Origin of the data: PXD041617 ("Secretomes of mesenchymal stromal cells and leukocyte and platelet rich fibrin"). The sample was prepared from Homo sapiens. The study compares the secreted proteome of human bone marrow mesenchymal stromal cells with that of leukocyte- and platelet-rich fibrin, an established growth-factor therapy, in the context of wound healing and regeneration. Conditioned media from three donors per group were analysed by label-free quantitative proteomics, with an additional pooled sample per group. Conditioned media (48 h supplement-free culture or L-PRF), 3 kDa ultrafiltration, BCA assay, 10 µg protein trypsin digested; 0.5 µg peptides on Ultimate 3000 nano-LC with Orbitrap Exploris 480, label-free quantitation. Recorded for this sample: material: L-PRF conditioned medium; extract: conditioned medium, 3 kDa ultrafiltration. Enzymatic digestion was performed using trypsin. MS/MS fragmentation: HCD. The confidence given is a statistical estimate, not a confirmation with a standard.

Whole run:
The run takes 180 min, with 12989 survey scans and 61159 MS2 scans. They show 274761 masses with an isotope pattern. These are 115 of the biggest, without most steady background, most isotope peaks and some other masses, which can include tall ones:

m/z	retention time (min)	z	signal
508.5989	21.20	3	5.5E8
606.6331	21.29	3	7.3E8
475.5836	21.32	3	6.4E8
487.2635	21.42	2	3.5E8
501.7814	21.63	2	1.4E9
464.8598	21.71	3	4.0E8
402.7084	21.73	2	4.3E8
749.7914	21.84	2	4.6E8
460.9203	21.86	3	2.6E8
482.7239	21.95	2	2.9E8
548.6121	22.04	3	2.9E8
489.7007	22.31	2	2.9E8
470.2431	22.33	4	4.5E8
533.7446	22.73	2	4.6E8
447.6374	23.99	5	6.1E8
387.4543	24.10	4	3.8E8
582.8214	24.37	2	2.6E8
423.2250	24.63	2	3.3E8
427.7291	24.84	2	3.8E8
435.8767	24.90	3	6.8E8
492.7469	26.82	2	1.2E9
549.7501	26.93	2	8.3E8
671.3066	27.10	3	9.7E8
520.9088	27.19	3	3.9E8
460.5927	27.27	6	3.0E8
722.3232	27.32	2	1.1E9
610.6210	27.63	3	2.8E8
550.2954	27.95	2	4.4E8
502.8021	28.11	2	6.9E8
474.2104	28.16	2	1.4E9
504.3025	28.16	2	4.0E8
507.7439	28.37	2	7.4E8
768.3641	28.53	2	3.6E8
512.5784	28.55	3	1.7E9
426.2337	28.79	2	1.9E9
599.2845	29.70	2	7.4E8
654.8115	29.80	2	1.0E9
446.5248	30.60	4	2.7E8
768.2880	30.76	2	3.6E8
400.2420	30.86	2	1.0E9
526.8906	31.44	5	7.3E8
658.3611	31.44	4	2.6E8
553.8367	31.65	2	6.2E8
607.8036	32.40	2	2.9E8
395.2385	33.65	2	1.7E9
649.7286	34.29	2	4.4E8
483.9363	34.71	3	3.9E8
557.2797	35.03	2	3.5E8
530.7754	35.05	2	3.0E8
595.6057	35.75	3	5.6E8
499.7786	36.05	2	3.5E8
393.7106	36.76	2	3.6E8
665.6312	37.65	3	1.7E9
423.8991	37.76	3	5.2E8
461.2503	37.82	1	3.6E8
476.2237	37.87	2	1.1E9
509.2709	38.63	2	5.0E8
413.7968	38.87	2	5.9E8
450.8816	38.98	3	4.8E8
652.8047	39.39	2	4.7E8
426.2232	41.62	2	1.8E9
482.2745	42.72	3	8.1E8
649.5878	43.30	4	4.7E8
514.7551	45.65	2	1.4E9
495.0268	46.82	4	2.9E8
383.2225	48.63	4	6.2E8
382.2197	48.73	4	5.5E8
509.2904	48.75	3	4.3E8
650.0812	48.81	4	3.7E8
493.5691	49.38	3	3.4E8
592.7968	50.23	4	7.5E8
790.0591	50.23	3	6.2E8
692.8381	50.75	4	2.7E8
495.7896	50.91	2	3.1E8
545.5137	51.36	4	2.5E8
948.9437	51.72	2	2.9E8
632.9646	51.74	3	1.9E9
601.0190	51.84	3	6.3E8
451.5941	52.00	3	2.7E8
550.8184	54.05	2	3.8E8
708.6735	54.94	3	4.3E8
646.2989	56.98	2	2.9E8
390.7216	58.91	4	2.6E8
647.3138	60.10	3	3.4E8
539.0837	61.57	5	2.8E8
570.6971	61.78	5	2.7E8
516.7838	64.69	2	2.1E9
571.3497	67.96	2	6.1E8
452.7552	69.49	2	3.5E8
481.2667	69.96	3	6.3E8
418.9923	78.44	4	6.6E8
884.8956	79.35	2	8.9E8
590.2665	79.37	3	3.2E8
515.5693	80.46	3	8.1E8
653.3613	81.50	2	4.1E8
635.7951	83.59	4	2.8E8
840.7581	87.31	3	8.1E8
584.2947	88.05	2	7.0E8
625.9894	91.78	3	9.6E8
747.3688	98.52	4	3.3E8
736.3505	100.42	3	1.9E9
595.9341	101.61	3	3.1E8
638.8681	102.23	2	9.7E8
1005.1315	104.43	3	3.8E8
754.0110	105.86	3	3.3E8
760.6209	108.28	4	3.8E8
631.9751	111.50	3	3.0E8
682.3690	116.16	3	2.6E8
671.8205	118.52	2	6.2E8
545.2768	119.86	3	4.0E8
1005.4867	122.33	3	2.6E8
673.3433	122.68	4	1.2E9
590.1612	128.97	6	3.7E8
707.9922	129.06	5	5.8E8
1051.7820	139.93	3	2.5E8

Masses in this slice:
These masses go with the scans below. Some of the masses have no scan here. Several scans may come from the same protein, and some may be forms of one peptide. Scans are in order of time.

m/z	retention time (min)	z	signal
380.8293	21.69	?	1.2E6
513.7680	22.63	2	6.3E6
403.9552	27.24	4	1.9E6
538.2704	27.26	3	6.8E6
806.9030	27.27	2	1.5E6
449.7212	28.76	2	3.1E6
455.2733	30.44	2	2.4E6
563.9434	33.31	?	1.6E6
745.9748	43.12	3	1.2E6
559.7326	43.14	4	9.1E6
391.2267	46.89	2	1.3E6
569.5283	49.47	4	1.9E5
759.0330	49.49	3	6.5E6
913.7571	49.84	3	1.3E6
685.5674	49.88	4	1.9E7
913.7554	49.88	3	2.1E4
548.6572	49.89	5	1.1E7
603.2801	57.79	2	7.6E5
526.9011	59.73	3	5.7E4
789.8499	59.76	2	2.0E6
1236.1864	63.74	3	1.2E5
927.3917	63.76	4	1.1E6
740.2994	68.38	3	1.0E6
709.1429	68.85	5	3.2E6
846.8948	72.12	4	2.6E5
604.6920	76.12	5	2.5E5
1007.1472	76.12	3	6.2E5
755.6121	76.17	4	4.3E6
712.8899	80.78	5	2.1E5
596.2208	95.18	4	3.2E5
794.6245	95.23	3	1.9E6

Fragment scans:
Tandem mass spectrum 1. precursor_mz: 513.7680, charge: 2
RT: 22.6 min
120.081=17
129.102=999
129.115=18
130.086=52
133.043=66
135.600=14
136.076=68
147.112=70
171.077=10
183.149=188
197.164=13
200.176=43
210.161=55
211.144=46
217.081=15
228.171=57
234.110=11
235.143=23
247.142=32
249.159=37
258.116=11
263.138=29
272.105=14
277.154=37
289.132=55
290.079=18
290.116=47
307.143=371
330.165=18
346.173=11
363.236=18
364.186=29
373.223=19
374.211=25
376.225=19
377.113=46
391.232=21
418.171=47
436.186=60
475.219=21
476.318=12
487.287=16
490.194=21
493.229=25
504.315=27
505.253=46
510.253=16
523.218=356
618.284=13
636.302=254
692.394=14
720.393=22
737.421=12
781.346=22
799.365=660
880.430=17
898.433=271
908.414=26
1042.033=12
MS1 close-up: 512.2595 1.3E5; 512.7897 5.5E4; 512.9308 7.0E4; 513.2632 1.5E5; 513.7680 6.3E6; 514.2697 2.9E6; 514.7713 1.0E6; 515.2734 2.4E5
Candidate: KVYLSEC[Carbamidomethyl]K
Chance of being right: 99%
Lower-ranked matches: n/a
Source protein: Plasminogen (PLG, P00747)
Assignments: 129.102 is y1-H2O+ | 130.086 is y1-NH3+ | 133.043 is Imm-C(cam) | 136.076 is Imm-Y | 147.112 is y1+ | 200.176 is a2+ | 210.161 is b2-H2O+ | 211.144 is b2-NH3+ | 217.081 is int(SE) | 228.171 is b2+ | 235.143 is int(VY-CO) | 249.159 is int(YL-CO) | 263.138 is int(VY) | 277.154 is int(YL) | 289.132 is y2-H2O+ | 290.079 is int(EC[Carbamidomethyl]) | 290.116 is y2-NH3+ | 307.143 is y2+ | 330.165 is int(LSE) | 346.173 is int(YLS-H2O) | 363.236 is a3+ | 364.186 is int(YLS) | 373.223 is b3-H2O+ | 374.211 is b3-NH3+ | 376.225 is int(VYL) | 377.113 is int(SEC[Carbamidomethyl]) | 391.232 is b3+ | 418.171 is y3-H2O+ | 436.186 is y3+ | 487.287 is b4-NH3+ | 490.194 is int(LSEC[Carbamidomethyl]) | 493.229 is int(YLSE) | 504.315 is b4+ | 505.253 is prec-NH3++ | 523.218 is y4+ | 636.302 is y5+ | 692.394 is a6+ | 720.393 is b6+ | 799.365 is y6+ | 880.430 is b7+ | 898.433 is y7+

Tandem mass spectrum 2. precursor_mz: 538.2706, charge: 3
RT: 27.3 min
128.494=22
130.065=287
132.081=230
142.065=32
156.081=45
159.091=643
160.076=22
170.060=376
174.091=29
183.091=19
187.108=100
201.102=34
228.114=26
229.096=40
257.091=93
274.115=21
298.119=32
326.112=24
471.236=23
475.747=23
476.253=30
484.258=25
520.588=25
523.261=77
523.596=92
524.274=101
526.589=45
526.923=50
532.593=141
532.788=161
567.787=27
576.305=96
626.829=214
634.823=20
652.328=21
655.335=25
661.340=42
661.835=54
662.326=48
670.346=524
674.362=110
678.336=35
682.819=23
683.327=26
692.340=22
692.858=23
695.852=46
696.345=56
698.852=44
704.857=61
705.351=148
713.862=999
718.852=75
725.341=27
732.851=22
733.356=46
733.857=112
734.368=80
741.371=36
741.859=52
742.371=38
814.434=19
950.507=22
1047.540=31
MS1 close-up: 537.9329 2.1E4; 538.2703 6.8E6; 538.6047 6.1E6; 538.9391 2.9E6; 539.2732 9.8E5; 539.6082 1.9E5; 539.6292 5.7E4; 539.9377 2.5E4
Candidate: WSSTSPHRPRFSPA
Chance of being right: 99%
Lower-ranked matches: n/a
Source protein: Plasminogen (PLG, P00747)
Assignments: 159.091 is Imm-W | 187.108 is y2+ | 274.115 is b2+ | 475.747 is y8-NH3++ | 484.258 is y8++ | 524.274 is y9-NH3++ | 532.593 is prec-NH3+++ | 532.788 is y9++ | 567.787 is y10-NH3++ | 576.305 is y10++ | 626.829 is y11++ | 661.340 is b11-H2O++ | 661.835 is b11-NH3++ | 670.346 is b11++ | 674.362 is y6+ | 704.857 is b12-H2O++ | 705.351 is b12-NH3++ | 713.862 is b12++ | 950.507 is y8-NH3+ | 1047.540 is y9-NH3+

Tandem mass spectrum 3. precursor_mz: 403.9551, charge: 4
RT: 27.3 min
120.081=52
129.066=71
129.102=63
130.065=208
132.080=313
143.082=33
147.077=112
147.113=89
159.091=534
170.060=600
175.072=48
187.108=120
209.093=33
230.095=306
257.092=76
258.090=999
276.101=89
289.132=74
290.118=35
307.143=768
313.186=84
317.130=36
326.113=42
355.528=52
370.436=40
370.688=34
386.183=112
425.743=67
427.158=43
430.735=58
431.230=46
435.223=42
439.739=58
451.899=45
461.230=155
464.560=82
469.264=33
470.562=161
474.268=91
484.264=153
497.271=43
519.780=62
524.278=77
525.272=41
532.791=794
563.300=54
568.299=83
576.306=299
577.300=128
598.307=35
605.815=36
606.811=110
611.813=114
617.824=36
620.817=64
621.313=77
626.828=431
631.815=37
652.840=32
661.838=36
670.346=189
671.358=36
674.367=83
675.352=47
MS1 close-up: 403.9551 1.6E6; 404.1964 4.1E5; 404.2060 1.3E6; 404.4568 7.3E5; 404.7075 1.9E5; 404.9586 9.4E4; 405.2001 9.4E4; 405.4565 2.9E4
The same neutral mass as scan 2, at another charge and at about the same time. The peaks in common include scan 2's b11++, y2+, y6+, y8++, y9++, y10++ and y11++.
Candidate: WSSTSPHRPRFSPA
Chance of being right: 99%
Lower-ranked matches: n/a
Source protein: Plasminogen (PLG, P00747)
Assignments: 120.081 is Imm-F | 159.091 is Imm-W | 187.108 is y2+ | 355.528 is y9+++ | 484.264 is y8++ | 524.278 is y9-NH3++ | 532.791 is y9++ | 576.306 is y10++ | 577.300 is y5+ | 617.824 is y11-H2O++ | 626.828 is y11++ | 661.838 is y12-NH3++ | 670.346 is b11++ | 674.367 is y6+

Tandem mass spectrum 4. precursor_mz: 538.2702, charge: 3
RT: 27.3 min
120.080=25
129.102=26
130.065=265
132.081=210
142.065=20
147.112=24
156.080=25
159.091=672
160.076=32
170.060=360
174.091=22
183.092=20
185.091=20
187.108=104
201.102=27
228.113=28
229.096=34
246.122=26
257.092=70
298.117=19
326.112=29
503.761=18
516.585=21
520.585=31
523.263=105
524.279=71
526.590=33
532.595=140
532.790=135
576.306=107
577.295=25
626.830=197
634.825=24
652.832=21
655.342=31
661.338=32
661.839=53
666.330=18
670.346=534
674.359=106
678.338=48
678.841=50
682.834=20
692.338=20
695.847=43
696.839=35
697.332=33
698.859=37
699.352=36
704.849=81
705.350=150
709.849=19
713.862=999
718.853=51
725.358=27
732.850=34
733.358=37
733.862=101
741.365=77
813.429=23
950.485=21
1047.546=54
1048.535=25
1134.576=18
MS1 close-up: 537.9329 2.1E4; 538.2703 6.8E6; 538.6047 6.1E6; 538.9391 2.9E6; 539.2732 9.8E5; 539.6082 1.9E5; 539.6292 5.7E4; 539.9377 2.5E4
The same precursor as scan 2 and at about the same time. Shared peaks include that scan's y2+, y6+, y9++, y10++ and y11++.
Candidate: WSSTSPHRPRFSPA
Chance of being right: 90%
Lower-ranked matches: n/a
Source protein: Plasminogen (PLG, P00747)
Assignments: 120.080 is Imm-F | 159.091 is Imm-W | 185.091 is int(SP) | 187.108 is y2+ | 246.122 is a2+ | 524.279 is y9-NH3++ | 532.595 is prec-NH3+++ | 532.790 is y9++ | 576.306 is y10++ | 626.830 is y11++ | 661.839 is y12-NH3++ | 674.359 is y6+ | 704.849 is b12-H2O++ | 813.429 is y7-NH3+ | 950.485 is y8-NH3+ | 1047.546 is y9-NH3+ | 1134.576 is y10-NH3+

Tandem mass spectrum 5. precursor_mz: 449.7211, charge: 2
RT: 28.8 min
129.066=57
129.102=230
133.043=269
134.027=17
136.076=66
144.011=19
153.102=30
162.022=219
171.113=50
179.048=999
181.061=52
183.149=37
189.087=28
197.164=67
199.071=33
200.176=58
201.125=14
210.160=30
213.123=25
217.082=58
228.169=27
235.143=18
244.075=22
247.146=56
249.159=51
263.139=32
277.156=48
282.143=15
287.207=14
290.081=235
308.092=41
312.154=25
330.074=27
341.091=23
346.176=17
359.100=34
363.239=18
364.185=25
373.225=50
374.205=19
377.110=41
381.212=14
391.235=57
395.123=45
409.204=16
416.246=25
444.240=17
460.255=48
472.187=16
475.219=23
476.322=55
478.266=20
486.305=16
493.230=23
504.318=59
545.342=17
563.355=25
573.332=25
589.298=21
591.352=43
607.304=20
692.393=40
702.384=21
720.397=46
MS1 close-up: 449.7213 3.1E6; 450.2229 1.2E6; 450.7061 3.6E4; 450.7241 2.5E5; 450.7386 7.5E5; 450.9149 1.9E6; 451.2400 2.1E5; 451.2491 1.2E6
Compared with scan 1, the neutral mass is about 128.09 Da lighter. The peaks in common include scan 1's b2+, b3+, b4+ and b6+. Moved by the same mass: scan 1's y2+ to 179.048 (y1+ here), y3+ to 308.092 (y2+ here), y4+ to 395.123 (y3+ here).
Candidate: KVYLSEC[Carbamidomethyl]
Chance of being right: 98%
Lower-ranked matches: n/a
Source protein: Plasminogen (PLG, P00747)
Assignments: 133.043 is Imm-C(cam) | 136.076 is Imm-Y | 179.048 is y1+ | 189.087 is int(SE-CO) | 199.071 is int(SE-H2O) | 200.176 is a2+ | 201.125 is int(LS) | 210.160 is b2-H2O+ | 217.082 is int(SE) | 228.169 is b2+ | 235.143 is int(VY-CO) | 249.159 is int(YL-CO) | 263.139 is int(VY) | 277.156 is int(YL) | 290.081 is y2-H2O+ | 308.092 is y2+ | 346.176 is int(YLS-H2O) | 363.239 is a3+ | 364.185 is int(YLS) | 373.225 is b3-H2O+ | 374.205 is b3-NH3+ | 377.110 is y3-H2O+ | 391.235 is b3+ | 395.123 is y3+ | 476.322 is a4+ | 486.305 is b4-H2O+ | 493.230 is int(YLSE) | 504.318 is b4+ | 563.355 is a5+ | 573.332 is b5-H2O+ | 591.352 is b5+ | 702.384 is b6-H2O+ | 720.397 is b6+

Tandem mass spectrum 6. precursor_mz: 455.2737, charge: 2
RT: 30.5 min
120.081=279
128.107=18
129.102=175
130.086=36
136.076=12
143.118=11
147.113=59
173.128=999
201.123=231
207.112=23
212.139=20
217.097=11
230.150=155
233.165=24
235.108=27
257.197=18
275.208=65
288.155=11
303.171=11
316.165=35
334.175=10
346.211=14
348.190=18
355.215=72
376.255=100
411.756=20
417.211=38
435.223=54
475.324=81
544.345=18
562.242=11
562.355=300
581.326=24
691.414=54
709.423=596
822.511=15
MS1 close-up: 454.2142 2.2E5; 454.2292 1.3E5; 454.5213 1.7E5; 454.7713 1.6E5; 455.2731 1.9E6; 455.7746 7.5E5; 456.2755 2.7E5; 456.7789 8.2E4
Candidate: SLFSVTKK
Chance of being right: 99%
Lower-ranked matches: n/a
Source protein: Plasminogen (PLG, P00747) (or a close relative)
Assignments: 120.081 is Imm-F | 129.102 is y1-H2O+ | 130.086 is y1-NH3+ | 147.113 is y1+ | 173.128 is a2+ | 201.123 is b2+ | 207.112 is int(FS-CO) | 212.139 is int(TK-H2O) | 217.097 is int(FS-H2O) | 230.150 is int(TK) | 235.108 is int(FS) | 257.197 is y2-H2O+ | 275.208 is y2+ | 288.155 is int(SVT) | 316.165 is int(FSV-H2O) | 334.175 is int(FSV) | 346.211 is y6-H2O++ | 348.190 is b3+ | 355.215 is y6++ | 376.255 is y3+ | 411.756 is y7++ | 417.211 is b4-H2O+ | 435.223 is b4+ | 475.324 is y4+ | 544.345 is y5-H2O+ | 562.355 is y5+ | 691.414 is y6-H2O+ | 709.423 is y6+ | 822.511 is y7+

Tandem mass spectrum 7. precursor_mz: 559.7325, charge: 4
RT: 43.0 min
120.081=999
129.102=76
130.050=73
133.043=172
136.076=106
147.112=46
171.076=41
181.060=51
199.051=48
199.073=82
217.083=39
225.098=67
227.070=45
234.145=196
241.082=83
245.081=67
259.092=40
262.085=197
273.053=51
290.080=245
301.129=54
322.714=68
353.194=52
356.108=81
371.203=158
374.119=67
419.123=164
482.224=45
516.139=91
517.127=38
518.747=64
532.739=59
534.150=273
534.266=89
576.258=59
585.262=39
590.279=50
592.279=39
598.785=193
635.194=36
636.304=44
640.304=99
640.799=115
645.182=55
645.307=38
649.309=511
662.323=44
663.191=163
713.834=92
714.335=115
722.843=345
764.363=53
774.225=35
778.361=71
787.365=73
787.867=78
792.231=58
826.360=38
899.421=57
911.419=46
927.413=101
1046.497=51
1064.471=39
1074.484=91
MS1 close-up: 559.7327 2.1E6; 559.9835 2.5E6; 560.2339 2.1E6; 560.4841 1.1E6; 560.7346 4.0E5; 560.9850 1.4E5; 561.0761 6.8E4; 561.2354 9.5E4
Candidate: C[Carbamidomethyl]EEDEEFTC[Carbamidomethyl]RAFQYHSK
Chance of being right: 99%
Lower-ranked matches: n/a
Source protein: Plasminogen (PLG, P00747)
Assignments: 120.081 is Imm-F | 129.102 is y1-H2O+ | 133.043 is a1+ | 136.076 is Imm-Y | 147.112 is y1+ | 225.098 is int(HS) | 234.145 is y2+ | 241.082 is int(EE-H2O) | 259.092 is int(EE) | 262.085 is a2+ | 290.080 is b2+ | 301.129 is int(YH) | 353.194 is y3-H2O+ | 356.108 is int(EED-H2O) | 371.203 is y3+ | 374.119 is int(EED) | 419.123 is b3+ | 516.139 is b4-H2O+ | 534.150 is b4+ | 534.266 is y4+ | 576.258 is int(FQYH) | 598.785 is y9++ | 635.194 is a5+ | 640.304 is y10-H2O++ | 640.799 is y10-NH3++ | 645.182 is b5-H2O+ | 649.309 is y10++ | 662.323 is y5+ | 663.191 is b5+ | 713.834 is y11-H2O++ | 714.335 is y11-NH3++ | 722.843 is y11++ | 774.225 is b6-H2O+ | 778.361 is y12-H2O++ | 787.365 is y12++ | 787.867 is y12++ 13C | 792.231 is b6+

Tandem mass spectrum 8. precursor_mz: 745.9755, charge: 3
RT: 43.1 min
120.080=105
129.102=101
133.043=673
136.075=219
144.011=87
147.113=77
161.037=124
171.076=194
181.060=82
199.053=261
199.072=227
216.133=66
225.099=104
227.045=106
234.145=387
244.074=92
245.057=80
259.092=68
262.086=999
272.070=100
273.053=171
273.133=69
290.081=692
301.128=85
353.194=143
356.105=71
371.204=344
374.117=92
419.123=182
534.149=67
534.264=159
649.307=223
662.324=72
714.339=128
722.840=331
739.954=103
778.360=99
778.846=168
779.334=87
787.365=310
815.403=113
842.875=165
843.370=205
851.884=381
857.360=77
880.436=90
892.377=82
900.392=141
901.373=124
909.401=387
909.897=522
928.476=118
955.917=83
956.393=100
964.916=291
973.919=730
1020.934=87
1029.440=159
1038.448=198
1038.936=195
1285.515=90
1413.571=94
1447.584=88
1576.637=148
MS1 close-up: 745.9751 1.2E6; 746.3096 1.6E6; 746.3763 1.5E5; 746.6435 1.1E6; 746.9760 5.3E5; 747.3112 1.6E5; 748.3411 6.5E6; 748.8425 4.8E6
The same neutral mass as scan 7, at another charge and at about the same time. Recurring here: that scan's y1+, y2+, y3+, y4+, y5+, y10++, y11++ and y12++.
Candidate: C[Carbamidomethyl]EEDEEFTC[Carbamidomethyl]RAFQYHSK
Chance of being right: 99%
Lower-ranked matches: n/a
Source protein: Plasminogen (PLG, P00747)
Assignments: 120.080 is Imm-F | 129.102 is y1-H2O+ | 133.043 is a1+ | 136.075 is Imm-Y | 147.113 is y1+ | 216.133 is y2-H2O+ | 225.099 is int(HS) | 234.145 is y2+ | 259.092 is int(EE) | 262.086 is a2+ | 272.070 is b2-H2O+ | 273.133 is int(YH-CO) | 290.081 is b2+ | 301.128 is int(YH) | 353.194 is y3-H2O+ | 371.204 is y3+ | 374.117 is int(EED) | 419.123 is b3+ | 534.149 is b4+ | 534.264 is y4+ | 649.307 is y10++ | 662.324 is y5+ | 722.840 is y11++ | 778.360 is y12-H2O++ | 778.846 is y12-NH3++ | 787.365 is y12++ | 842.875 is y13-H2O++ | 843.370 is y13-NH3++ | 851.884 is y13++ | 880.436 is y7+ | 900.392 is y14-H2O++ | 909.401 is y14++ | 909.897 is y14++ 13C | 964.916 is y15-H2O++ | 973.919 is y15++ | 1029.440 is y16-H2O++ | 1038.448 is y16++

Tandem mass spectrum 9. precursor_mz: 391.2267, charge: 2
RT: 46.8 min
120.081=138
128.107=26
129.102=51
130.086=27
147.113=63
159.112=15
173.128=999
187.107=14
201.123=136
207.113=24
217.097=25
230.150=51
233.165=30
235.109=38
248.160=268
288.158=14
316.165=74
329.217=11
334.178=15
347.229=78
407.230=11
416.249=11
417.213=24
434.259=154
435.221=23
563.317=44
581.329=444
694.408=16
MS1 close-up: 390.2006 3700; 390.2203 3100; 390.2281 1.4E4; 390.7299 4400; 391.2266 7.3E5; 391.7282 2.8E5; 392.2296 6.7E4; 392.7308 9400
Against scan 6, this peptide measures about 128.09 Da lighter. Shared peaks include that scan's b2+, b4+ and y1+. Moved by the same mass: scan 6's y3+ to 248.160 (y2+ here), y4+ to 347.229 (y3+ here), y5+ to 434.259 (y4+ here), y6+ to 581.329 (y5+ here), y7+ to 694.408 (y6+ here).
Candidate: SLFSVTK
Chance of being right: 99%
Lower-ranked matches: n/a
Source protein: Plasminogen (PLG, P00747) (or a close relative)
Assignments: 120.081 is Imm-F | 129.102 is y1-H2O+ | 130.086 is y1-NH3+ | 147.113 is y1+ | 159.112 is int(SV-CO) | 173.128 is a2+ | 187.107 is int(SV) | 201.123 is b2+ | 207.113 is int(FS-CO) | 217.097 is int(FS-H2O) | 230.150 is y2-H2O+ | 235.109 is int(FS) | 248.160 is y2+ | 288.158 is int(SVT) | 316.165 is int(FSV-H2O) | 329.217 is y3-H2O+ | 334.178 is int(FSV) | 347.229 is y3+ | 407.230 is a4+ | 416.249 is y4-H2O+ | 417.213 is b4-H2O+ | 434.259 is y4+ | 435.221 is b4+ | 563.317 is y5-H2O+ | 581.329 is y5+ | 694.408 is y6+

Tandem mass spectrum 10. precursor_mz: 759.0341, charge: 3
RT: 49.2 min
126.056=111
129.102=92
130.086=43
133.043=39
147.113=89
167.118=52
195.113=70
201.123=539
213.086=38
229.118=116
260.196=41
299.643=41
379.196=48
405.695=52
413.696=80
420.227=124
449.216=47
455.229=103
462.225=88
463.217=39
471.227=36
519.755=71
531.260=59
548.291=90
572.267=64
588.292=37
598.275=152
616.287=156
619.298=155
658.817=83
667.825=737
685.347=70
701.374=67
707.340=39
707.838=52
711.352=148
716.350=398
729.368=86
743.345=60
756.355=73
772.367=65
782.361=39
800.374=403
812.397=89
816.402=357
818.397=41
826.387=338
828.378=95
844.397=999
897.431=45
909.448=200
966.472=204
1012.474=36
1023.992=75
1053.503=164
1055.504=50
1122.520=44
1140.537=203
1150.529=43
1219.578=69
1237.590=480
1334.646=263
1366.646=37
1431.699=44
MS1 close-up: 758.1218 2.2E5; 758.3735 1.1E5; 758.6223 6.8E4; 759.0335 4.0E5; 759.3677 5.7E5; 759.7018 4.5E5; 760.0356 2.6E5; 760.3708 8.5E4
Candidate: DIPRC[Carbamidomethyl]TTPPPSSGPTYQC[Carbamidomethyl]LK
Chance of being right: 99%
Lower-ranked matches: n/a
Source protein: Plasminogen (PLG, P00747)
Assignments: 129.102 is y1-H2O+ | 130.086 is y1-NH3+ | 133.043 is Imm-C(cam) | 147.113 is y1+ | 167.118 is int(PP-CO) | 195.113 is int(PP) | 201.123 is a2+ | 229.118 is b2+ | 260.196 is y2+ | 379.196 is int(PPPS) | 413.696 is b7-H2O++ | 420.227 is y3+ | 455.229 is y7++ | 462.225 is b8-H2O++ | 471.227 is b8++ | 519.755 is b9++ | 531.260 is y4-NH3+ | 548.291 is y4+ | 616.287 is int(PRC[Carbamidomethyl]TT) | 619.298 is y11++ | 658.817 is y12-H2O++ | 667.825 is y12++ | 707.340 is y13-H2O++ | 707.838 is y13-NH3++ | 711.352 is y5+ | 716.350 is y13++ | 743.345 is b6+ | 812.397 is y6+ | 816.402 is a7+ | 826.387 is b7-H2O+ | 844.397 is b7+ | 909.448 is y7+ | 966.472 is y8+ | 1023.992 is y18++ | 1053.503 is y9+ | 1122.520 is y10-H2O+ | 1140.537 is y10+ | 1219.578 is y11-H2O+ | 1237.590 is y11+ | 1334.646 is y12+ | 1366.646 is b13+ | 1431.699 is y13+

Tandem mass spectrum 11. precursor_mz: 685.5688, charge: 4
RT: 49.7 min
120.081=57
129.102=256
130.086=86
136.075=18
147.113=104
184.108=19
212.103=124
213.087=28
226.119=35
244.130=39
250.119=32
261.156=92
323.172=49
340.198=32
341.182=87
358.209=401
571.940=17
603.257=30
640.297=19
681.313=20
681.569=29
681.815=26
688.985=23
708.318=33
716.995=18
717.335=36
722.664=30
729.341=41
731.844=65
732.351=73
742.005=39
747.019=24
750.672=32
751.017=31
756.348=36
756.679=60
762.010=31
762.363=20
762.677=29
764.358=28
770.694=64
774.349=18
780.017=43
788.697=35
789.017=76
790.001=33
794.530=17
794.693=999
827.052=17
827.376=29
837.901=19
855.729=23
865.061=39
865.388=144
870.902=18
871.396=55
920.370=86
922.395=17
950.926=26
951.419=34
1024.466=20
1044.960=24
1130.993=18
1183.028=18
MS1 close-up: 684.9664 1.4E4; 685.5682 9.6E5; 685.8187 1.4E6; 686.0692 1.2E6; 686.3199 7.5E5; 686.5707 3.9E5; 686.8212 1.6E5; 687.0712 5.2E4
Candidate: NYC[Carbamidomethyl]RNPDRELRPWC[Carbamidomethyl]FTTDPNK
Chance of being right: 90%
Lower-ranked matches: n/a
Source protein: Plasminogen (PLG, P00747)
Assignments: 120.081 is Imm-F | 129.102 is y1-H2O+ | 130.086 is y1-NH3+ | 136.075 is Imm-Y | 147.113 is y1+ | 184.108 is int(NP-CO) | 212.103 is int(NP) | 213.087 is int(PD) | 244.130 is y2-NH3+ | 250.119 is a2+ | 261.156 is y2+ | 340.198 is y3-H2O+ | 341.182 is y3-NH3+ | 358.209 is y3+ | 603.257 is b9++ | 681.313 is prec-NH3++++ | 681.569 is prec-NH3++++ 13C | 681.815 is prec-NH3++++ 13C2 | 688.985 is b15+++ | 722.664 is b16+++ | 729.341 is b11-NH3++ | 756.348 is b17+++ | 756.679 is b17+++ 13C | 794.693 is b18+++ | 827.052 is b19+++ | 865.061 is b20+++ | 870.902 is b13-NH3++ | 920.370 is b7+ | 950.926 is b14-NH3++ | 951.419 is b14-NH3++ 13C | 1024.466 is b15-NH3++ | 1183.028 is b18-NH3++

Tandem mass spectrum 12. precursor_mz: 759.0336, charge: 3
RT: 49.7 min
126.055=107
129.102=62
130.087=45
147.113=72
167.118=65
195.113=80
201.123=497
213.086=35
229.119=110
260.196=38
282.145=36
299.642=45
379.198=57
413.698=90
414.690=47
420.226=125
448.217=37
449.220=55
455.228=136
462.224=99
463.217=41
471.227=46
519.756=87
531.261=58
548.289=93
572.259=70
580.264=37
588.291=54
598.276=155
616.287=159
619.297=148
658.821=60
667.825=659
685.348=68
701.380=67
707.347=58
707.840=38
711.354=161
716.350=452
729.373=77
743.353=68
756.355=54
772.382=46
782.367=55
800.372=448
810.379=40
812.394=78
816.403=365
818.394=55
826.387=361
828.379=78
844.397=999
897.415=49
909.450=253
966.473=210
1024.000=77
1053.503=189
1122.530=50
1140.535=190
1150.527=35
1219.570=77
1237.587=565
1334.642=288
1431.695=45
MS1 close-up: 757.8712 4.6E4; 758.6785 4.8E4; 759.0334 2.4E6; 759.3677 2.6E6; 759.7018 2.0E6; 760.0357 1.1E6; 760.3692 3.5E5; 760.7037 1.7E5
The same precursor as scan 10. The peaks in common include scan 10's y10+, y11+, y11++, y12+, y12++, y13+, y13++ and y18++.
Candidate: DIPRC[Carbamidomethyl]TTPPPSSGPTYQC[Carbamidomethyl]LK
Chance of being right: 99%
Lower-ranked matches: n/a
Source protein: Plasminogen (PLG, P00747)
Assignments: 129.102 is y1-H2O+ | 130.087 is y1-NH3+ | 147.113 is y1+ | 167.118 is int(PP-CO) | 195.113 is int(PP) | 201.123 is a2+ | 229.119 is b2+ | 260.196 is y2+ | 282.145 is int(PPS) | 379.198 is int(PPPS) | 413.698 is b7-H2O++ | 420.226 is y3+ | 455.228 is y7++ | 462.224 is b8-H2O++ | 471.227 is b8++ | 519.756 is b9++ | 531.261 is y4-NH3+ | 548.289 is y4+ | 616.287 is int(PRC[Carbamidomethyl]TT) | 619.297 is y11++ | 658.821 is y12-H2O++ | 667.825 is y12++ | 707.347 is y13-H2O++ | 707.840 is y13-NH3++ | 711.354 is y5+ | 716.350 is y13++ | 743.353 is b6+ | 812.394 is y6+ | 816.403 is a7+ | 826.387 is b7-H2O+ | 844.397 is b7+ | 897.415 is y16++ | 909.450 is y7+ | 966.473 is y8+ | 1024.000 is y18++ | 1053.503 is y9+ | 1122.530 is y10-H2O+ | 1140.535 is y10+ | 1219.570 is y11-H2O+ | 1237.587 is y11+ | 1334.642 is y12+ | 1431.695 is y13+

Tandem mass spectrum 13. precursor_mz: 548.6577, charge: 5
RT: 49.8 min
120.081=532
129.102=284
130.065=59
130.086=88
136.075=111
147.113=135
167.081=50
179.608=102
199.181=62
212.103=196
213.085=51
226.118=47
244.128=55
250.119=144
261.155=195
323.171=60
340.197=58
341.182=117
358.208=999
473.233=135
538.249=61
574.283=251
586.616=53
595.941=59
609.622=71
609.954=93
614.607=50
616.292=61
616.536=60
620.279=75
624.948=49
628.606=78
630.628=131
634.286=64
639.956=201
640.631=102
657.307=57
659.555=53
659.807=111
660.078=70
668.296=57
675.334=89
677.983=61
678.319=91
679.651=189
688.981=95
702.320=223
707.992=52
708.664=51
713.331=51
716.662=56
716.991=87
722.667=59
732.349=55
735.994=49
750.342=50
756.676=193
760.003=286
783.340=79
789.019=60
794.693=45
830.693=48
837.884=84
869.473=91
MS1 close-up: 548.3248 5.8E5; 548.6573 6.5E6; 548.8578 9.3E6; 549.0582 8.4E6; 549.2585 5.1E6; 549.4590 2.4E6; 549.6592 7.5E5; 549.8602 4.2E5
The same neutral mass as scan 11, in a different charge state and at about the same time. Shared peaks include scan 11's b15+++, b16+++, b18+++, y1+, y2+ and y3+.
Candidate: NYC[Carbamidomethyl]RNPDRELRPWC[Carbamidomethyl]FTTDPNK
Chance of being right: 99%
Lower-ranked matches: n/a
Source protein: Plasminogen (PLG, P00747)
Assignments: 120.081 is Imm-F | 129.102 is y1-H2O+ | 130.086 is y1-NH3+ | 136.075 is Imm-Y | 147.113 is y1+ | 179.608 is y3++ | 212.103 is int(NP) | 213.085 is int(PD) | 244.128 is y2-NH3+ | 250.119 is a2+ | 261.155 is y2+ | 340.197 is y3-H2O+ | 341.182 is y3-NH3+ | 358.208 is y3+ | 473.233 is y4+ | 574.283 is y5+ | 586.616 is b13+++ | 639.956 is b14+++ | 659.807 is b10++ | 675.334 is y6+ | 688.981 is b15+++ | 702.320 is y11-H2O++ | 722.667 is b16+++ | 794.693 is b18+++

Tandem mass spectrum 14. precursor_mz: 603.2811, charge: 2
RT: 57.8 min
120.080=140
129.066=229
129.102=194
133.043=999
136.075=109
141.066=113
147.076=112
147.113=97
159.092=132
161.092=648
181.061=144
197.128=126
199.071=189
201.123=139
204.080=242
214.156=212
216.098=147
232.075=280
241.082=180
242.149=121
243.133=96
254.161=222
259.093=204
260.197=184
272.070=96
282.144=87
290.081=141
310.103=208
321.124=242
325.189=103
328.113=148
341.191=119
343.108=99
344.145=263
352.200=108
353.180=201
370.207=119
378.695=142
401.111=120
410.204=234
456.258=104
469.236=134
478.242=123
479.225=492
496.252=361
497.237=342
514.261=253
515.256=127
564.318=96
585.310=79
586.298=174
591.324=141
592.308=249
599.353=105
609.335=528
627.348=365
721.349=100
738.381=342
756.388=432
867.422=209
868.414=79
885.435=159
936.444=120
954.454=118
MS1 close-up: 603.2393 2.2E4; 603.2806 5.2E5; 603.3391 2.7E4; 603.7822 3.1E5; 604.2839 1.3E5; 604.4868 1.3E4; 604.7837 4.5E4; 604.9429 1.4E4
Candidate: QLGAGSIEEC[Carbamidomethyl]AA
Chance of being right: 90%
Lower-ranked matches: n/a
Source protein: Plasminogen (PLG, P00747)
Assignments: 133.043 is Imm-C(cam) | 161.092 is y2+ | 214.156 is a2+ | 216.098 is int(AGS) | 242.149 is b2+ | 282.144 is b3-NH3+ | 321.124 is y3+ | 352.200 is b4-H2O+ | 353.180 is b4-NH3+ | 370.207 is b4+ | 410.204 is b5-NH3+ | 496.252 is b6-H2O+ | 497.237 is b6-NH3+ | 514.261 is b6+ | 599.353 is a7+ | 609.335 is b7-H2O+ | 627.348 is b7+ | 738.381 is b8-H2O+ | 756.388 is b8+ | 867.422 is b9-H2O+ | 868.414 is b9-NH3+ | 885.435 is b9+

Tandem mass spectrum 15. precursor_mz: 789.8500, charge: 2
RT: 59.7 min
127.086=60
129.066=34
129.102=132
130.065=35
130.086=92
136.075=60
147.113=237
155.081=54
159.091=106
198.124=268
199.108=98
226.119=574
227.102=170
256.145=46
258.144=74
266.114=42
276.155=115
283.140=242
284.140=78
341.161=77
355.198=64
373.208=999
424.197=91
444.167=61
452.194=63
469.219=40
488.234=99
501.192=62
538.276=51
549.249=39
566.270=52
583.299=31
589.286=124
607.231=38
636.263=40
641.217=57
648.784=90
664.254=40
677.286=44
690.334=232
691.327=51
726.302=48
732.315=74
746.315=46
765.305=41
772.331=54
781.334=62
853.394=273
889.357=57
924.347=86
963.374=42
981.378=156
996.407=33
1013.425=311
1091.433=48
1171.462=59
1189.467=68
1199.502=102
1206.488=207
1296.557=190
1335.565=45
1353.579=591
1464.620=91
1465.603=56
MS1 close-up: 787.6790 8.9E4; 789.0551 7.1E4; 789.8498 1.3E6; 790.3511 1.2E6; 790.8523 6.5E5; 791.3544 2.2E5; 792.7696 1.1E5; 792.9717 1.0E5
Candidate: PQGPWC[Carbamidomethyl]YTTDPEK
Chance of being right: 99%
Lower-ranked matches: n/a
Source protein: Plasminogen (PLG, P00747)
Assignments: 127.086 is int(GP-CO) | 129.102 is y1-H2O+ | 130.086 is y1-NH3+ | 136.075 is Imm-Y | 147.113 is y1+ | 155.081 is int(GP) | 159.091 is Imm-W | 198.124 is a2+ | 199.108 is int(PE-CO) | 226.119 is b2+ | 227.102 is int(PE) | 256.145 is int(PW-CO) | 258.144 is y2-H2O+ | 266.114 is b3-NH3+ | 276.155 is y2+ | 283.140 is b3+ | 284.140 is int(PW) | 341.161 is int(GPW) | 355.198 is y3-H2O+ | 373.208 is y3+ | 444.167 is int(PWC[Carbamidomethyl]) | 469.219 is int(QGPW) | 488.234 is y4+ | 501.192 is int(GPWC[Carbamidomethyl]) | 538.276 is a5+ | 549.249 is b5-NH3+ | 566.270 is b5+ | 589.286 is y5+ | 607.231 is int(PWC[Carbamidomethyl]Y) | 648.784 is y10++ | 677.286 is y11++ | 690.334 is y6+ | 726.302 is b6+ | 732.315 is y12-H2O++ | 781.334 is prec-NH3++ | 853.394 is y7+ | 996.407 is y8-NH3+ | 1013.425 is y8+ | 1189.467 is b10-NH3+ | 1199.502 is y9+ | 1206.488 is b10+ | 1296.557 is y10+ | 1335.565 is y11-H2O+ | 1353.579 is y11+ | 1464.620 is y12-NH3+

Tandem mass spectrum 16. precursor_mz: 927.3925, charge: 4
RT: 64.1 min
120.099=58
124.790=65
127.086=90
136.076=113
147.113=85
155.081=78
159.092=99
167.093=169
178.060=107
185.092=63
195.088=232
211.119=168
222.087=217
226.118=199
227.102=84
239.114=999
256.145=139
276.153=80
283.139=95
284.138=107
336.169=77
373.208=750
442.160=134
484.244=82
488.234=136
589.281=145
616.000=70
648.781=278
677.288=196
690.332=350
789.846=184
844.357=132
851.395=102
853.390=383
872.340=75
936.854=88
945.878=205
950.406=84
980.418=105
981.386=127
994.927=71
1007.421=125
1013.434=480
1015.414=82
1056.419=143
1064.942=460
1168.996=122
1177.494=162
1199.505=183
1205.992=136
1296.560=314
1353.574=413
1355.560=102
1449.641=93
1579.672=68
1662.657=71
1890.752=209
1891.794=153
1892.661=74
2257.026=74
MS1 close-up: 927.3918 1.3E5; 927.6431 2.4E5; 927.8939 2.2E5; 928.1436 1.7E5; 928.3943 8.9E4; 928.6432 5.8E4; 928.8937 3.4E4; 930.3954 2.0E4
Against scan 15, the neutral mass is about 2127.86 Da heavier. Recurring here: scan 15's y6+, y7+, y8+, y9+, y10+, y10++, y11+ and y11++.
Candidate: THPSEGLEENYC[Carbamidomethyl]RNPDNDPQGPWC[Carbamidomethyl]YTTDPEK
Chance of being right: 99%
Lower-ranked matches: n/a
Source protein: Plasminogen (PLG, P00747)
Assignments: 127.086 is int(GP-CO) | 136.076 is Imm-Y | 147.113 is y1+ | 155.081 is int(GP) | 159.092 is Imm-W | 185.092 is int(PS) | 211.119 is a2+ | 226.118 is int(PQ) | 227.102 is int(PE) | 239.114 is b2+ | 256.145 is int(PW-CO) | 276.153 is y2+ | 283.139 is int(PQG) | 284.138 is int(PW) | 336.169 is b3+ | 373.208 is y3+ | 442.160 is int(PDND) | 488.234 is y4+ | 589.281 is y5+ | 648.781 is y10++ | 677.288 is y11++ | 690.332 is y6+ | 789.846 is y13++ | 844.357 is b14++ | 851.395 is b8+ | 853.390 is y7+ | 950.406 is b16++ | 980.418 is b9+ | 1007.421 is b17++ | 1013.434 is y8+ | 1056.419 is b18-NH3++ | 1064.942 is b18++ | 1168.996 is b20-NH3++ | 1177.494 is b20++ | 1199.505 is y9+ | 1205.992 is b21++ | 1296.560 is y10+ | 1353.574 is y11+ | 1355.560 is y22-NH3++

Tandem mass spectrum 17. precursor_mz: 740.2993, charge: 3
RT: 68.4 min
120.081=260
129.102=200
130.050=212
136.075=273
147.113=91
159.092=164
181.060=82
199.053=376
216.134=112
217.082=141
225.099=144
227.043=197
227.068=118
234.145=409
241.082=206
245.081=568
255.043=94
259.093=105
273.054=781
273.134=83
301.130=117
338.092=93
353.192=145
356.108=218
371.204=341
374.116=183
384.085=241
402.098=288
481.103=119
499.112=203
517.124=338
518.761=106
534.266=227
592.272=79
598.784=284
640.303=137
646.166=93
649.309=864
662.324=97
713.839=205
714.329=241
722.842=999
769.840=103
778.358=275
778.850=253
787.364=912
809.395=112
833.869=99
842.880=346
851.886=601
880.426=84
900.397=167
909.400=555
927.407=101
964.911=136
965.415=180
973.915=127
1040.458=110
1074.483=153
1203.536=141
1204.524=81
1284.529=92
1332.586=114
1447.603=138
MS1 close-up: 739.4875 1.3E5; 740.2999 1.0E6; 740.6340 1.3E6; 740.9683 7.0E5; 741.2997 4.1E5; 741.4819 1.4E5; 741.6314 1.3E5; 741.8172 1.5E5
Relative to scan 7, the neutral mass is about 17.02 Da lighter. Recurring here: that scan's y2+, y3+, y4+, y5+, y9++, y10++, y11++ and y12++. Moved by the same mass: that scan's b2+ to 273.054, b3+ to 402.098, b4+ to 517.124, b5+ to 646.166.
Candidate: C[Pyro-carbamidomethyl]EEDEEFTC[Carbamidomethyl]RAFQYHSK
Chance of being right: 75%
Lower-ranked matches: n/a
Source protein: Plasminogen (PLG, P00747), if the peptide is right
Assignments: 120.081 is Imm-F | 129.102 is y1-H2O+ | 136.075 is Imm-Y | 147.113 is y1+ | 216.134 is y2-H2O+ | 225.099 is int(HS) | 234.145 is y2+ | 241.082 is int(EE-H2O) | 255.043 is b2-H2O+ | 259.093 is int(EE) | 273.054 is b2+ | 273.134 is int(YH-CO) | 301.130 is int(YH) | 353.192 is y3-H2O+ | 371.204 is y3+ | 384.085 is b3-H2O+ | 402.098 is b3+ | 499.112 is b4-H2O+ | 517.124 is b4+ | 534.266 is y4+ | 598.784 is y9++ | 640.303 is y10-H2O++ | 646.166 is b5+ | 649.309 is y10++ | 662.324 is y5+ | 713.839 is y11-H2O++ | 714.329 is y11-NH3++ | 722.842 is y11++ | 778.358 is y12-H2O++ | 778.850 is y12-NH3++ | 787.364 is y12++ | 809.395 is y6+ | 842.880 is y13-H2O++ | 851.886 is y13++ | 880.426 is y7+ | 900.397 is y14-H2O++ | 909.400 is y14++ | 964.911 is y15-H2O++ | 965.415 is y15-NH3++ | 973.915 is y15++

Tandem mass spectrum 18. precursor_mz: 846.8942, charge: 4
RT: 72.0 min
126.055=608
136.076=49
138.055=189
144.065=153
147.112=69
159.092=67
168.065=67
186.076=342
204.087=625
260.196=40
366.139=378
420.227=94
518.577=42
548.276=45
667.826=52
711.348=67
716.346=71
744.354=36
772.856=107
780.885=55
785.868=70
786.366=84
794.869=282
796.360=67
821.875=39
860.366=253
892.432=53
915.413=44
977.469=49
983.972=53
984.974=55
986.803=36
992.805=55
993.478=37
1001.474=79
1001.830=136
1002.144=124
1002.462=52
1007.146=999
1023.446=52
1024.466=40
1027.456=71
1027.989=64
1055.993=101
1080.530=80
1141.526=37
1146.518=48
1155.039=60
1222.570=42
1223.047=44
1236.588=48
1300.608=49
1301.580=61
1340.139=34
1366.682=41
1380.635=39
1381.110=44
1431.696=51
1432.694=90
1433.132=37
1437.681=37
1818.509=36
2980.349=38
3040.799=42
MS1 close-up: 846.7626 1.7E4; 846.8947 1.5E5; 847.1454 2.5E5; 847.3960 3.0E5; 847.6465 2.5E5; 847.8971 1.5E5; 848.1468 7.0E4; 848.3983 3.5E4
Candidate: RWELC[Carbamidomethyl]DIPRC[Carbamidomethyl]TTPPPSSGPTYQC[Carbamidomethyl]LK with O-linked sugar of composition HexNAc1Hex1 (+365.132 Da) (unlocalised)
Chance of being right: 90%
Lower-ranked matches: n/a
Source protein: Plasminogen (PLG, P00747)
Assignments: 136.076 is Imm-Y | 138.055 is HexNAc fragment oxonium | 144.065 is HexNAc fragment oxonium | 147.112 is y1+ | 159.092 is Imm-W | 168.065 is HexNAc-2H2O oxonium | 186.076 is HexNAc-H2O oxonium | 204.087 is HexNAc oxonium | 260.196 is y2+ | 366.139 is HexHexNAc oxonium | 420.227 is y3+ | 548.276 is y4+ | 667.826 is y12++ | 711.348 is y5+ | 716.346 is y13++ | 744.354 is b11++ | 785.868 is b12-H2O++ | 786.366 is b12-NH3++ | 794.869 is b12++ | 860.366 is b6+ | 892.432 is y7-NH3+ | 983.972 is b16++ | 1007.146 is Y0+++ | 1055.993 is b18++ | 1080.530 is y19++ | 1146.518 is b20-NH3++ | 1155.039 is b20++ | 1236.588 is b21++ | 1300.608 is b22++ | 1380.635 is b23++ | 1431.696 is y13+

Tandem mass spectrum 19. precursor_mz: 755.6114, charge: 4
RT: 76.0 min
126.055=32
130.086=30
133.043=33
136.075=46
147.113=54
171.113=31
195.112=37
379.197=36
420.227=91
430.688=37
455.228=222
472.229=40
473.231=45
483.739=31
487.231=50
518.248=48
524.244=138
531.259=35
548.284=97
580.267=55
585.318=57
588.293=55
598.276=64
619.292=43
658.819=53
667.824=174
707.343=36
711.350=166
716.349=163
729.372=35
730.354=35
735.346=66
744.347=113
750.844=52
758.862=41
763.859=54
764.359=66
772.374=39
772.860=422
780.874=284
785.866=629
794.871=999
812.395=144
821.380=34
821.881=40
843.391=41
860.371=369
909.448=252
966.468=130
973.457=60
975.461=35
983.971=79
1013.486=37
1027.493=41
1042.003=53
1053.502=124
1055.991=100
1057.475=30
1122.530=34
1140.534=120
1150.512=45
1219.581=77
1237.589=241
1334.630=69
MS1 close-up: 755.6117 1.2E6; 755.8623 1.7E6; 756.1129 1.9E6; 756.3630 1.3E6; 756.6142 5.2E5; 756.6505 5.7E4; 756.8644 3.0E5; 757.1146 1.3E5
Relative to scan 10, this peptide measures about 744.34 Da heavier. Recurring here: scan 10's y8+, y9+, y10+, y11+, y11++, y12+, y12++ and y13++. Shifted by that mass, divided by the ion's charge: that scan's b2+ to 973.457 (b7+ here), b8++ to 843.391 (b13++ here).
Candidate: RWELC[Carbamidomethyl]DIPRC[Carbamidomethyl]TTPPPSSGPTYQC[Carbamidomethyl]LK
Chance of being right: 99%
Lower-ranked matches: n/a
Source protein: Plasminogen (PLG, P00747)
Assignments: 130.086 is y1-NH3+ | 133.043 is Imm-C(cam) | 136.075 is Imm-Y | 147.113 is y1+ | 195.112 is int(PP) | 379.197 is int(PPPS) | 420.227 is y3+ | 430.688 is b6++ | 455.228 is y7++ | 472.229 is b3+ | 483.739 is y8++ | 487.231 is b7++ | 518.248 is y9-H2O++ | 531.259 is y4-NH3+ | 548.284 is y4+ | 585.318 is b4+ | 619.292 is y11++ | 658.819 is y12-H2O++ | 667.824 is y12++ | 707.343 is y13-H2O++ | 711.350 is y5+ | 716.349 is y13++ | 735.346 is b11-H2O++ | 744.347 is b11++ | 785.866 is b12-H2O++ | 794.871 is b12++ | 812.395 is y6+ | 843.391 is b13++ | 860.371 is b6+ | 909.448 is y7+ | 966.468 is y8+ | 973.457 is b7+ | 975.461 is y17++ | 983.971 is b16++ | 1027.493 is b17++ | 1053.502 is y9+ | 1055.991 is b18++ | 1122.530 is y10-H2O+ | 1140.534 is y10+ | 1219.581 is y11-H2O+ | 1237.589 is y11+ | 1334.630 is y12+

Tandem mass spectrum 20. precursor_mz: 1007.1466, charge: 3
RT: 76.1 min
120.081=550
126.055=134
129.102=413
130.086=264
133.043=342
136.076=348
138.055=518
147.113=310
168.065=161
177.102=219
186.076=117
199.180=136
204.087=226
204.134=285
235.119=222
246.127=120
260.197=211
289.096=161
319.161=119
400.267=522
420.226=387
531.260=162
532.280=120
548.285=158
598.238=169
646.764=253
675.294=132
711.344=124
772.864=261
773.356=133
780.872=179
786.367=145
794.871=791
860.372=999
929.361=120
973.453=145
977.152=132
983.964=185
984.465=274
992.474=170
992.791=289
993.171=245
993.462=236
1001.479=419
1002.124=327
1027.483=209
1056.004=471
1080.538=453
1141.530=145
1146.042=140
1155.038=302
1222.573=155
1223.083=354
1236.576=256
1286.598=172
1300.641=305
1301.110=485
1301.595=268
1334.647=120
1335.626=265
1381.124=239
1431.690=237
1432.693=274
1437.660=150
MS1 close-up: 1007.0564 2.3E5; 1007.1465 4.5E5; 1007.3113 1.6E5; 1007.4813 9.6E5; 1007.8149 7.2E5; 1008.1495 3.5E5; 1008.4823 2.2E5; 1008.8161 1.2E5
Same neutral mass as scan 19, at another charge and at about the same time. The peaks in common include scan 19's b12++, b16++, b17++, y1+, y3+, y4+, y5+ and y12+.
Candidate: RWELC[Carbamidomethyl]DIPRC[Carbamidomethyl]TTPPPSSGPTYQC[Carbamidomethyl]LK
Chance of being right: 99%
Lower-ranked matches: n/a
Source protein: Plasminogen (PLG, P00747)
Assignments: 129.102 is y1-H2O+ | 130.086 is y1-NH3+ | 133.043 is Imm-C(cam) | 136.076 is Imm-Y | 147.113 is y1+ | 260.197 is y2+ | 289.096 is int(QC[Carbamidomethyl]) | 420.226 is y3+ | 531.260 is y4-NH3+ | 548.285 is y4+ | 711.344 is y5+ | 794.871 is b12++ | 860.372 is b6+ | 973.453 is b7+ | 983.964 is b16++ | 984.465 is b16++ 13C | 1001.479 is prec-NH3+++ | 1027.483 is b17++ | 1080.538 is y19++ | 1146.042 is b20-H2O++ | 1155.038 is b20++ | 1236.576 is b21++ | 1334.647 is y12+ | 1431.690 is y13+ | 1432.693 is y13+ 13C

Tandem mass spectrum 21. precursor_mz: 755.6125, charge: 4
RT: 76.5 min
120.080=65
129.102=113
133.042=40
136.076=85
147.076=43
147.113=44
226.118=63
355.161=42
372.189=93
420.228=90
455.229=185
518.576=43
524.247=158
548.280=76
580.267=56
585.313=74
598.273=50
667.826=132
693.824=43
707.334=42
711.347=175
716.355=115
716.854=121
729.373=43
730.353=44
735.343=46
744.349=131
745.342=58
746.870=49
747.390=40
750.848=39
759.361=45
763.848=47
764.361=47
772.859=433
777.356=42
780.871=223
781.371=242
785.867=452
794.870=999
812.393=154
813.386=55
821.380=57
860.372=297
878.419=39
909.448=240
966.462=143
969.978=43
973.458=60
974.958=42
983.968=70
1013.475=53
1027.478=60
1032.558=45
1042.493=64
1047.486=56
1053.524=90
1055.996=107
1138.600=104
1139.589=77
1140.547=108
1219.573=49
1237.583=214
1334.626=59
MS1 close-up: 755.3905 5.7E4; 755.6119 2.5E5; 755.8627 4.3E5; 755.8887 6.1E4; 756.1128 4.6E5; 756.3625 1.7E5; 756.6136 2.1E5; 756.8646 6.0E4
The same neutral mass as scan 20, in a different charge state and at about the same time. Shared peaks include scan 20's b12++, b16++, b17++, y1+, y3+, y4+, y5+ and y12+.
Candidate: RWELC[Carbamidomethyl]DIPRC[Carbamidomethyl]TTPPPSSGPTYQC[Carbamidomethyl]LK
Chance of being right: 99%
Lower-ranked matches: n/a
Source protein: Plasminogen (PLG, P00747)
Assignments: 129.102 is y1-H2O+ | 133.042 is Imm-C(cam) | 136.076 is Imm-Y | 147.113 is y1+ | 420.228 is y3+ | 455.229 is y7++ | 548.280 is y4+ | 585.313 is b4+ | 667.826 is y12++ | 693.824 is b10++ | 707.334 is y13-H2O++ | 711.347 is y5+ | 716.355 is y13++ | 716.854 is y13++ 13C | 735.343 is b11-H2O++ | 744.349 is b11++ | 745.342 is b5+ | 785.867 is b12-H2O++ | 794.870 is b12++ | 812.393 is y6+ | 860.372 is b6+ | 909.448 is y7+ | 966.462 is y8+ | 973.458 is b7+ | 974.958 is b16-H2O++ | 983.968 is b16++ | 1027.478 is b17++ | 1047.486 is b18-NH3++ | 1055.996 is b18++ | 1140.547 is y10+ | 1219.573 is y11-H2O+ | 1237.583 is y11+ | 1334.626 is y12+

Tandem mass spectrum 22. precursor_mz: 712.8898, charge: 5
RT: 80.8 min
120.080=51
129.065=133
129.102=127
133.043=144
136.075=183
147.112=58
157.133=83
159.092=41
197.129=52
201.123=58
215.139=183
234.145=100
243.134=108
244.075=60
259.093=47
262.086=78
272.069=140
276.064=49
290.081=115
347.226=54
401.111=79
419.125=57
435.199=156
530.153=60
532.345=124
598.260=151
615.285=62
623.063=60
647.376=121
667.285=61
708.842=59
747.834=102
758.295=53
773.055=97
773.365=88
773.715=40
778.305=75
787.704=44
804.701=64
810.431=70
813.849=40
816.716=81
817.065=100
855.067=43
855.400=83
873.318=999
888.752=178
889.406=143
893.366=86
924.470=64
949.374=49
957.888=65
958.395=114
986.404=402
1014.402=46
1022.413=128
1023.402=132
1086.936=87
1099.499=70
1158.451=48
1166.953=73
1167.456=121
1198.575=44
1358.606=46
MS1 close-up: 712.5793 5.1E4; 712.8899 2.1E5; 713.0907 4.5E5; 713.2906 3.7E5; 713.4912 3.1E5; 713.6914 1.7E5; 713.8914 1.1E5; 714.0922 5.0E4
Candidate: RYDYC[Carbamidomethyl]DILEC[Carbamidomethyl]EEEC[Carbamidomethyl]MHC[Carbamidomethyl]SGENYDGKISK
Chance of being right: 99%
Lower-ranked matches: n/a
Source protein: Plasminogen (PLG, P00747)
Assignments: 129.102 is y1-H2O+ | 133.043 is Imm-C(cam) | 136.075 is Imm-Y | 147.112 is y1+ | 201.123 is int(IS) | 215.139 is int(LE-CO) | 234.145 is y2+ | 243.134 is int(LE) | 259.093 is int(EE) | 262.086 is int(EC[Carbamidomethyl]-CO) | 272.069 is int(EC[Carbamidomethyl]-H2O) | 276.064 is int(C[Carbamidomethyl]D) | 290.081 is int(EC[Carbamidomethyl]) | 347.226 is y3+ | 401.111 is int(EC[Carbamidomethyl]E-H2O) | 419.125 is int(EC[Carbamidomethyl]E) | 435.199 is b3+ | 532.345 is y5+ | 598.260 is b4+ | 647.376 is y6+ | 747.834 is y13++ | 758.295 is b5+ | 778.305 is y19+++ | 810.431 is y7+ | 873.318 is b6+ | 893.366 is y15++ | 924.470 is y8+ | 949.374 is y16-NH3++ | 957.888 is y16++ | 958.395 is y16++ 13C | 986.404 is b7+ | 1022.413 is y17++ | 1086.936 is y18++ | 1099.499 is b8+ | 1158.451 is y19-NH3++ | 1166.953 is y19++ | 1167.456 is y19++ 13C

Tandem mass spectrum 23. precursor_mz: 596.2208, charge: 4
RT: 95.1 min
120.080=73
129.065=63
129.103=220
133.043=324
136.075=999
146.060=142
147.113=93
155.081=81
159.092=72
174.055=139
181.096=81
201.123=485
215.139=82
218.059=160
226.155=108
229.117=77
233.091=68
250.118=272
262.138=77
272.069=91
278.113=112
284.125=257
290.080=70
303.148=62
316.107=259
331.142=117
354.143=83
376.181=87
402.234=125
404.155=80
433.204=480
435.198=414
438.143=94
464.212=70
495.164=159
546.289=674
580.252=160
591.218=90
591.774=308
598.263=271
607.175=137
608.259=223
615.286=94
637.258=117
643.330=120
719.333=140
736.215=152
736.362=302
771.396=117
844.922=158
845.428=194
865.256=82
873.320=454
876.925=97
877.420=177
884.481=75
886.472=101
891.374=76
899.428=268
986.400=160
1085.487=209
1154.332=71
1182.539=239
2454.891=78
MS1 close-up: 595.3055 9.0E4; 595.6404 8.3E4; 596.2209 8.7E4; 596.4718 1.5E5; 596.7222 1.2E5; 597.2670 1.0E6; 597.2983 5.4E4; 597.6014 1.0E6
Against scan 22, the neutral mass is about 1178.56 Da lighter. Recurring here: that scan's b3+, b4+, b6+ and b7+.
Candidate: RYDYC[Carbamidomethyl]DILEC[Carbamidomethyl]EEEC[Carbamidomethyl]MHC[Carbamidomethyl]
Chance of being right: 99%
Lower-ranked matches: n/a
Source protein: Plasminogen (PLG, P00747)
Assignments: 133.043 is Imm-C(cam) | 136.075 is Imm-Y | 303.148 is b2-NH3+ | 316.107 is y2+ | 435.198 is b3+ | 580.252 is b4-H2O+ | 598.263 is b4+ | 607.175 is y4+ | 736.215 is y5+ | 865.256 is y6+ | 873.320 is b6+ | 986.400 is b7+ | 1154.332 is y8+

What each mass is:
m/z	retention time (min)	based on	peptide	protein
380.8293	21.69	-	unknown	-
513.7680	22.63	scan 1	KVYLSEC[Carbamidomethyl]K	PLG
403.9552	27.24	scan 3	WSSTSPHRPRFSPA	PLG
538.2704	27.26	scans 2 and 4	WSSTSPHRPRFSPA	PLG
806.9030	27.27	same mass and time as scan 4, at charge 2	WSSTSPHRPRFSPA	PLG
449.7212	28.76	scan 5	KVYLSEC[Carbamidomethyl]	PLG
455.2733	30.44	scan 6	SLFSVTKK	PLG (or a close relative)
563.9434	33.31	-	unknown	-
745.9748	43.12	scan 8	C[Carbamidomethyl]EEDEEFTC[Carbamidomethyl]RAFQYHSK	PLG
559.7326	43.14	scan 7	C[Carbamidomethyl]EEDEEFTC[Carbamidomethyl]RAFQYHSK	PLG
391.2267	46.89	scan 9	SLFSVTK	PLG (or a close relative)
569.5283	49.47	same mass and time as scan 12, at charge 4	DIPRC[Carbamidomethyl]TTPPPSSGPTYQC[Carbamidomethyl]LK	PLG
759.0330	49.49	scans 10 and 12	DIPRC[Carbamidomethyl]TTPPPSSGPTYQC[Carbamidomethyl]LK	PLG
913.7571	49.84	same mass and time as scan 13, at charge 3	NYC[Carbamidomethyl]RNPDRELRPWC[Carbamidomethyl]FTTDPNK	PLG
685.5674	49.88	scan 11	NYC[Carbamidomethyl]RNPDRELRPWC[Carbamidomethyl]FTTDPNK	PLG
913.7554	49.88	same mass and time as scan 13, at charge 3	NYC[Carbamidomethyl]RNPDRELRPWC[Carbamidomethyl]FTTDPNK	PLG
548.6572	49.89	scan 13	NYC[Carbamidomethyl]RNPDRELRPWC[Carbamidomethyl]FTTDPNK	PLG
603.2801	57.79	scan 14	QLGAGSIEEC[Carbamidomethyl]AA	PLG
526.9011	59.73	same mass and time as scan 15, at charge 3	PQGPWC[Carbamidomethyl]YTTDPEK	PLG
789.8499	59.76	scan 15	PQGPWC[Carbamidomethyl]YTTDPEK	PLG
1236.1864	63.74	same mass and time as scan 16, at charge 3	THPSEGLEENYC[Carbamidomethyl]RNPDNDPQGPWC[Carbamidomethyl]YTTDPEK	PLG
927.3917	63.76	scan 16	THPSEGLEENYC[Carbamidomethyl]RNPDNDPQGPWC[Carbamidomethyl]YTTDPEK	PLG
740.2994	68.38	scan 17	C[Pyro-carbamidomethyl]EEDEEFTC[Carbamidomethyl]RAFQYHSK (uncertain)	PLG, if the peptide is right
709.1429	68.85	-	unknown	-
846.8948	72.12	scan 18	RWELC[Carbamidomethyl]DIPRC[Carbamidomethyl]TTPPPSSGPTYQC[Carbamidomethyl]LK with O-linked sugar of composition HexNAc1Hex1 (+365.132 Da) (unlocalised)	PLG
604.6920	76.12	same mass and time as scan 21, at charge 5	RWELC[Carbamidomethyl]DIPRC[Carbamidomethyl]TTPPPSSGPTYQC[Carbamidomethyl]LK	PLG
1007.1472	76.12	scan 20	RWELC[Carbamidomethyl]DIPRC[Carbamidomethyl]TTPPPSSGPTYQC[Carbamidomethyl]LK	PLG
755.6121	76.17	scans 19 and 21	RWELC[Carbamidomethyl]DIPRC[Carbamidomethyl]TTPPPSSGPTYQC[Carbamidomethyl]LK	PLG
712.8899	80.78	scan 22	RYDYC[Carbamidomethyl]DILEC[Carbamidomethyl]EEEC[Carbamidomethyl]MHC[Carbamidomethyl]SGENYDGKISK	PLG
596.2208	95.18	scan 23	RYDYC[Carbamidomethyl]DILEC[Carbamidomethyl]EEEC[Carbamidomethyl]MHC[Carbamidomethyl]	PLG
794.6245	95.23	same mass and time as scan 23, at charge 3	RYDYC[Carbamidomethyl]DILEC[Carbamidomethyl]EEEC[Carbamidomethyl]MHC[Carbamidomethyl]	PLG

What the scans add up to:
- Scans 1, 2, 3, 4, 5, 6, 7, 8, 9, 10, 11, 12, 13, 14, 15, 16, 18, 19, 20, 21, 22 and 23: 14 peptides of Plasminogen (PLG, P00747). These scans cover residues 32-51, 53-69, 97-104, 127-199 and 232-277 of its 810 residues. 2 of the peptides could also come from a close relative. Scan 17 may belong here too.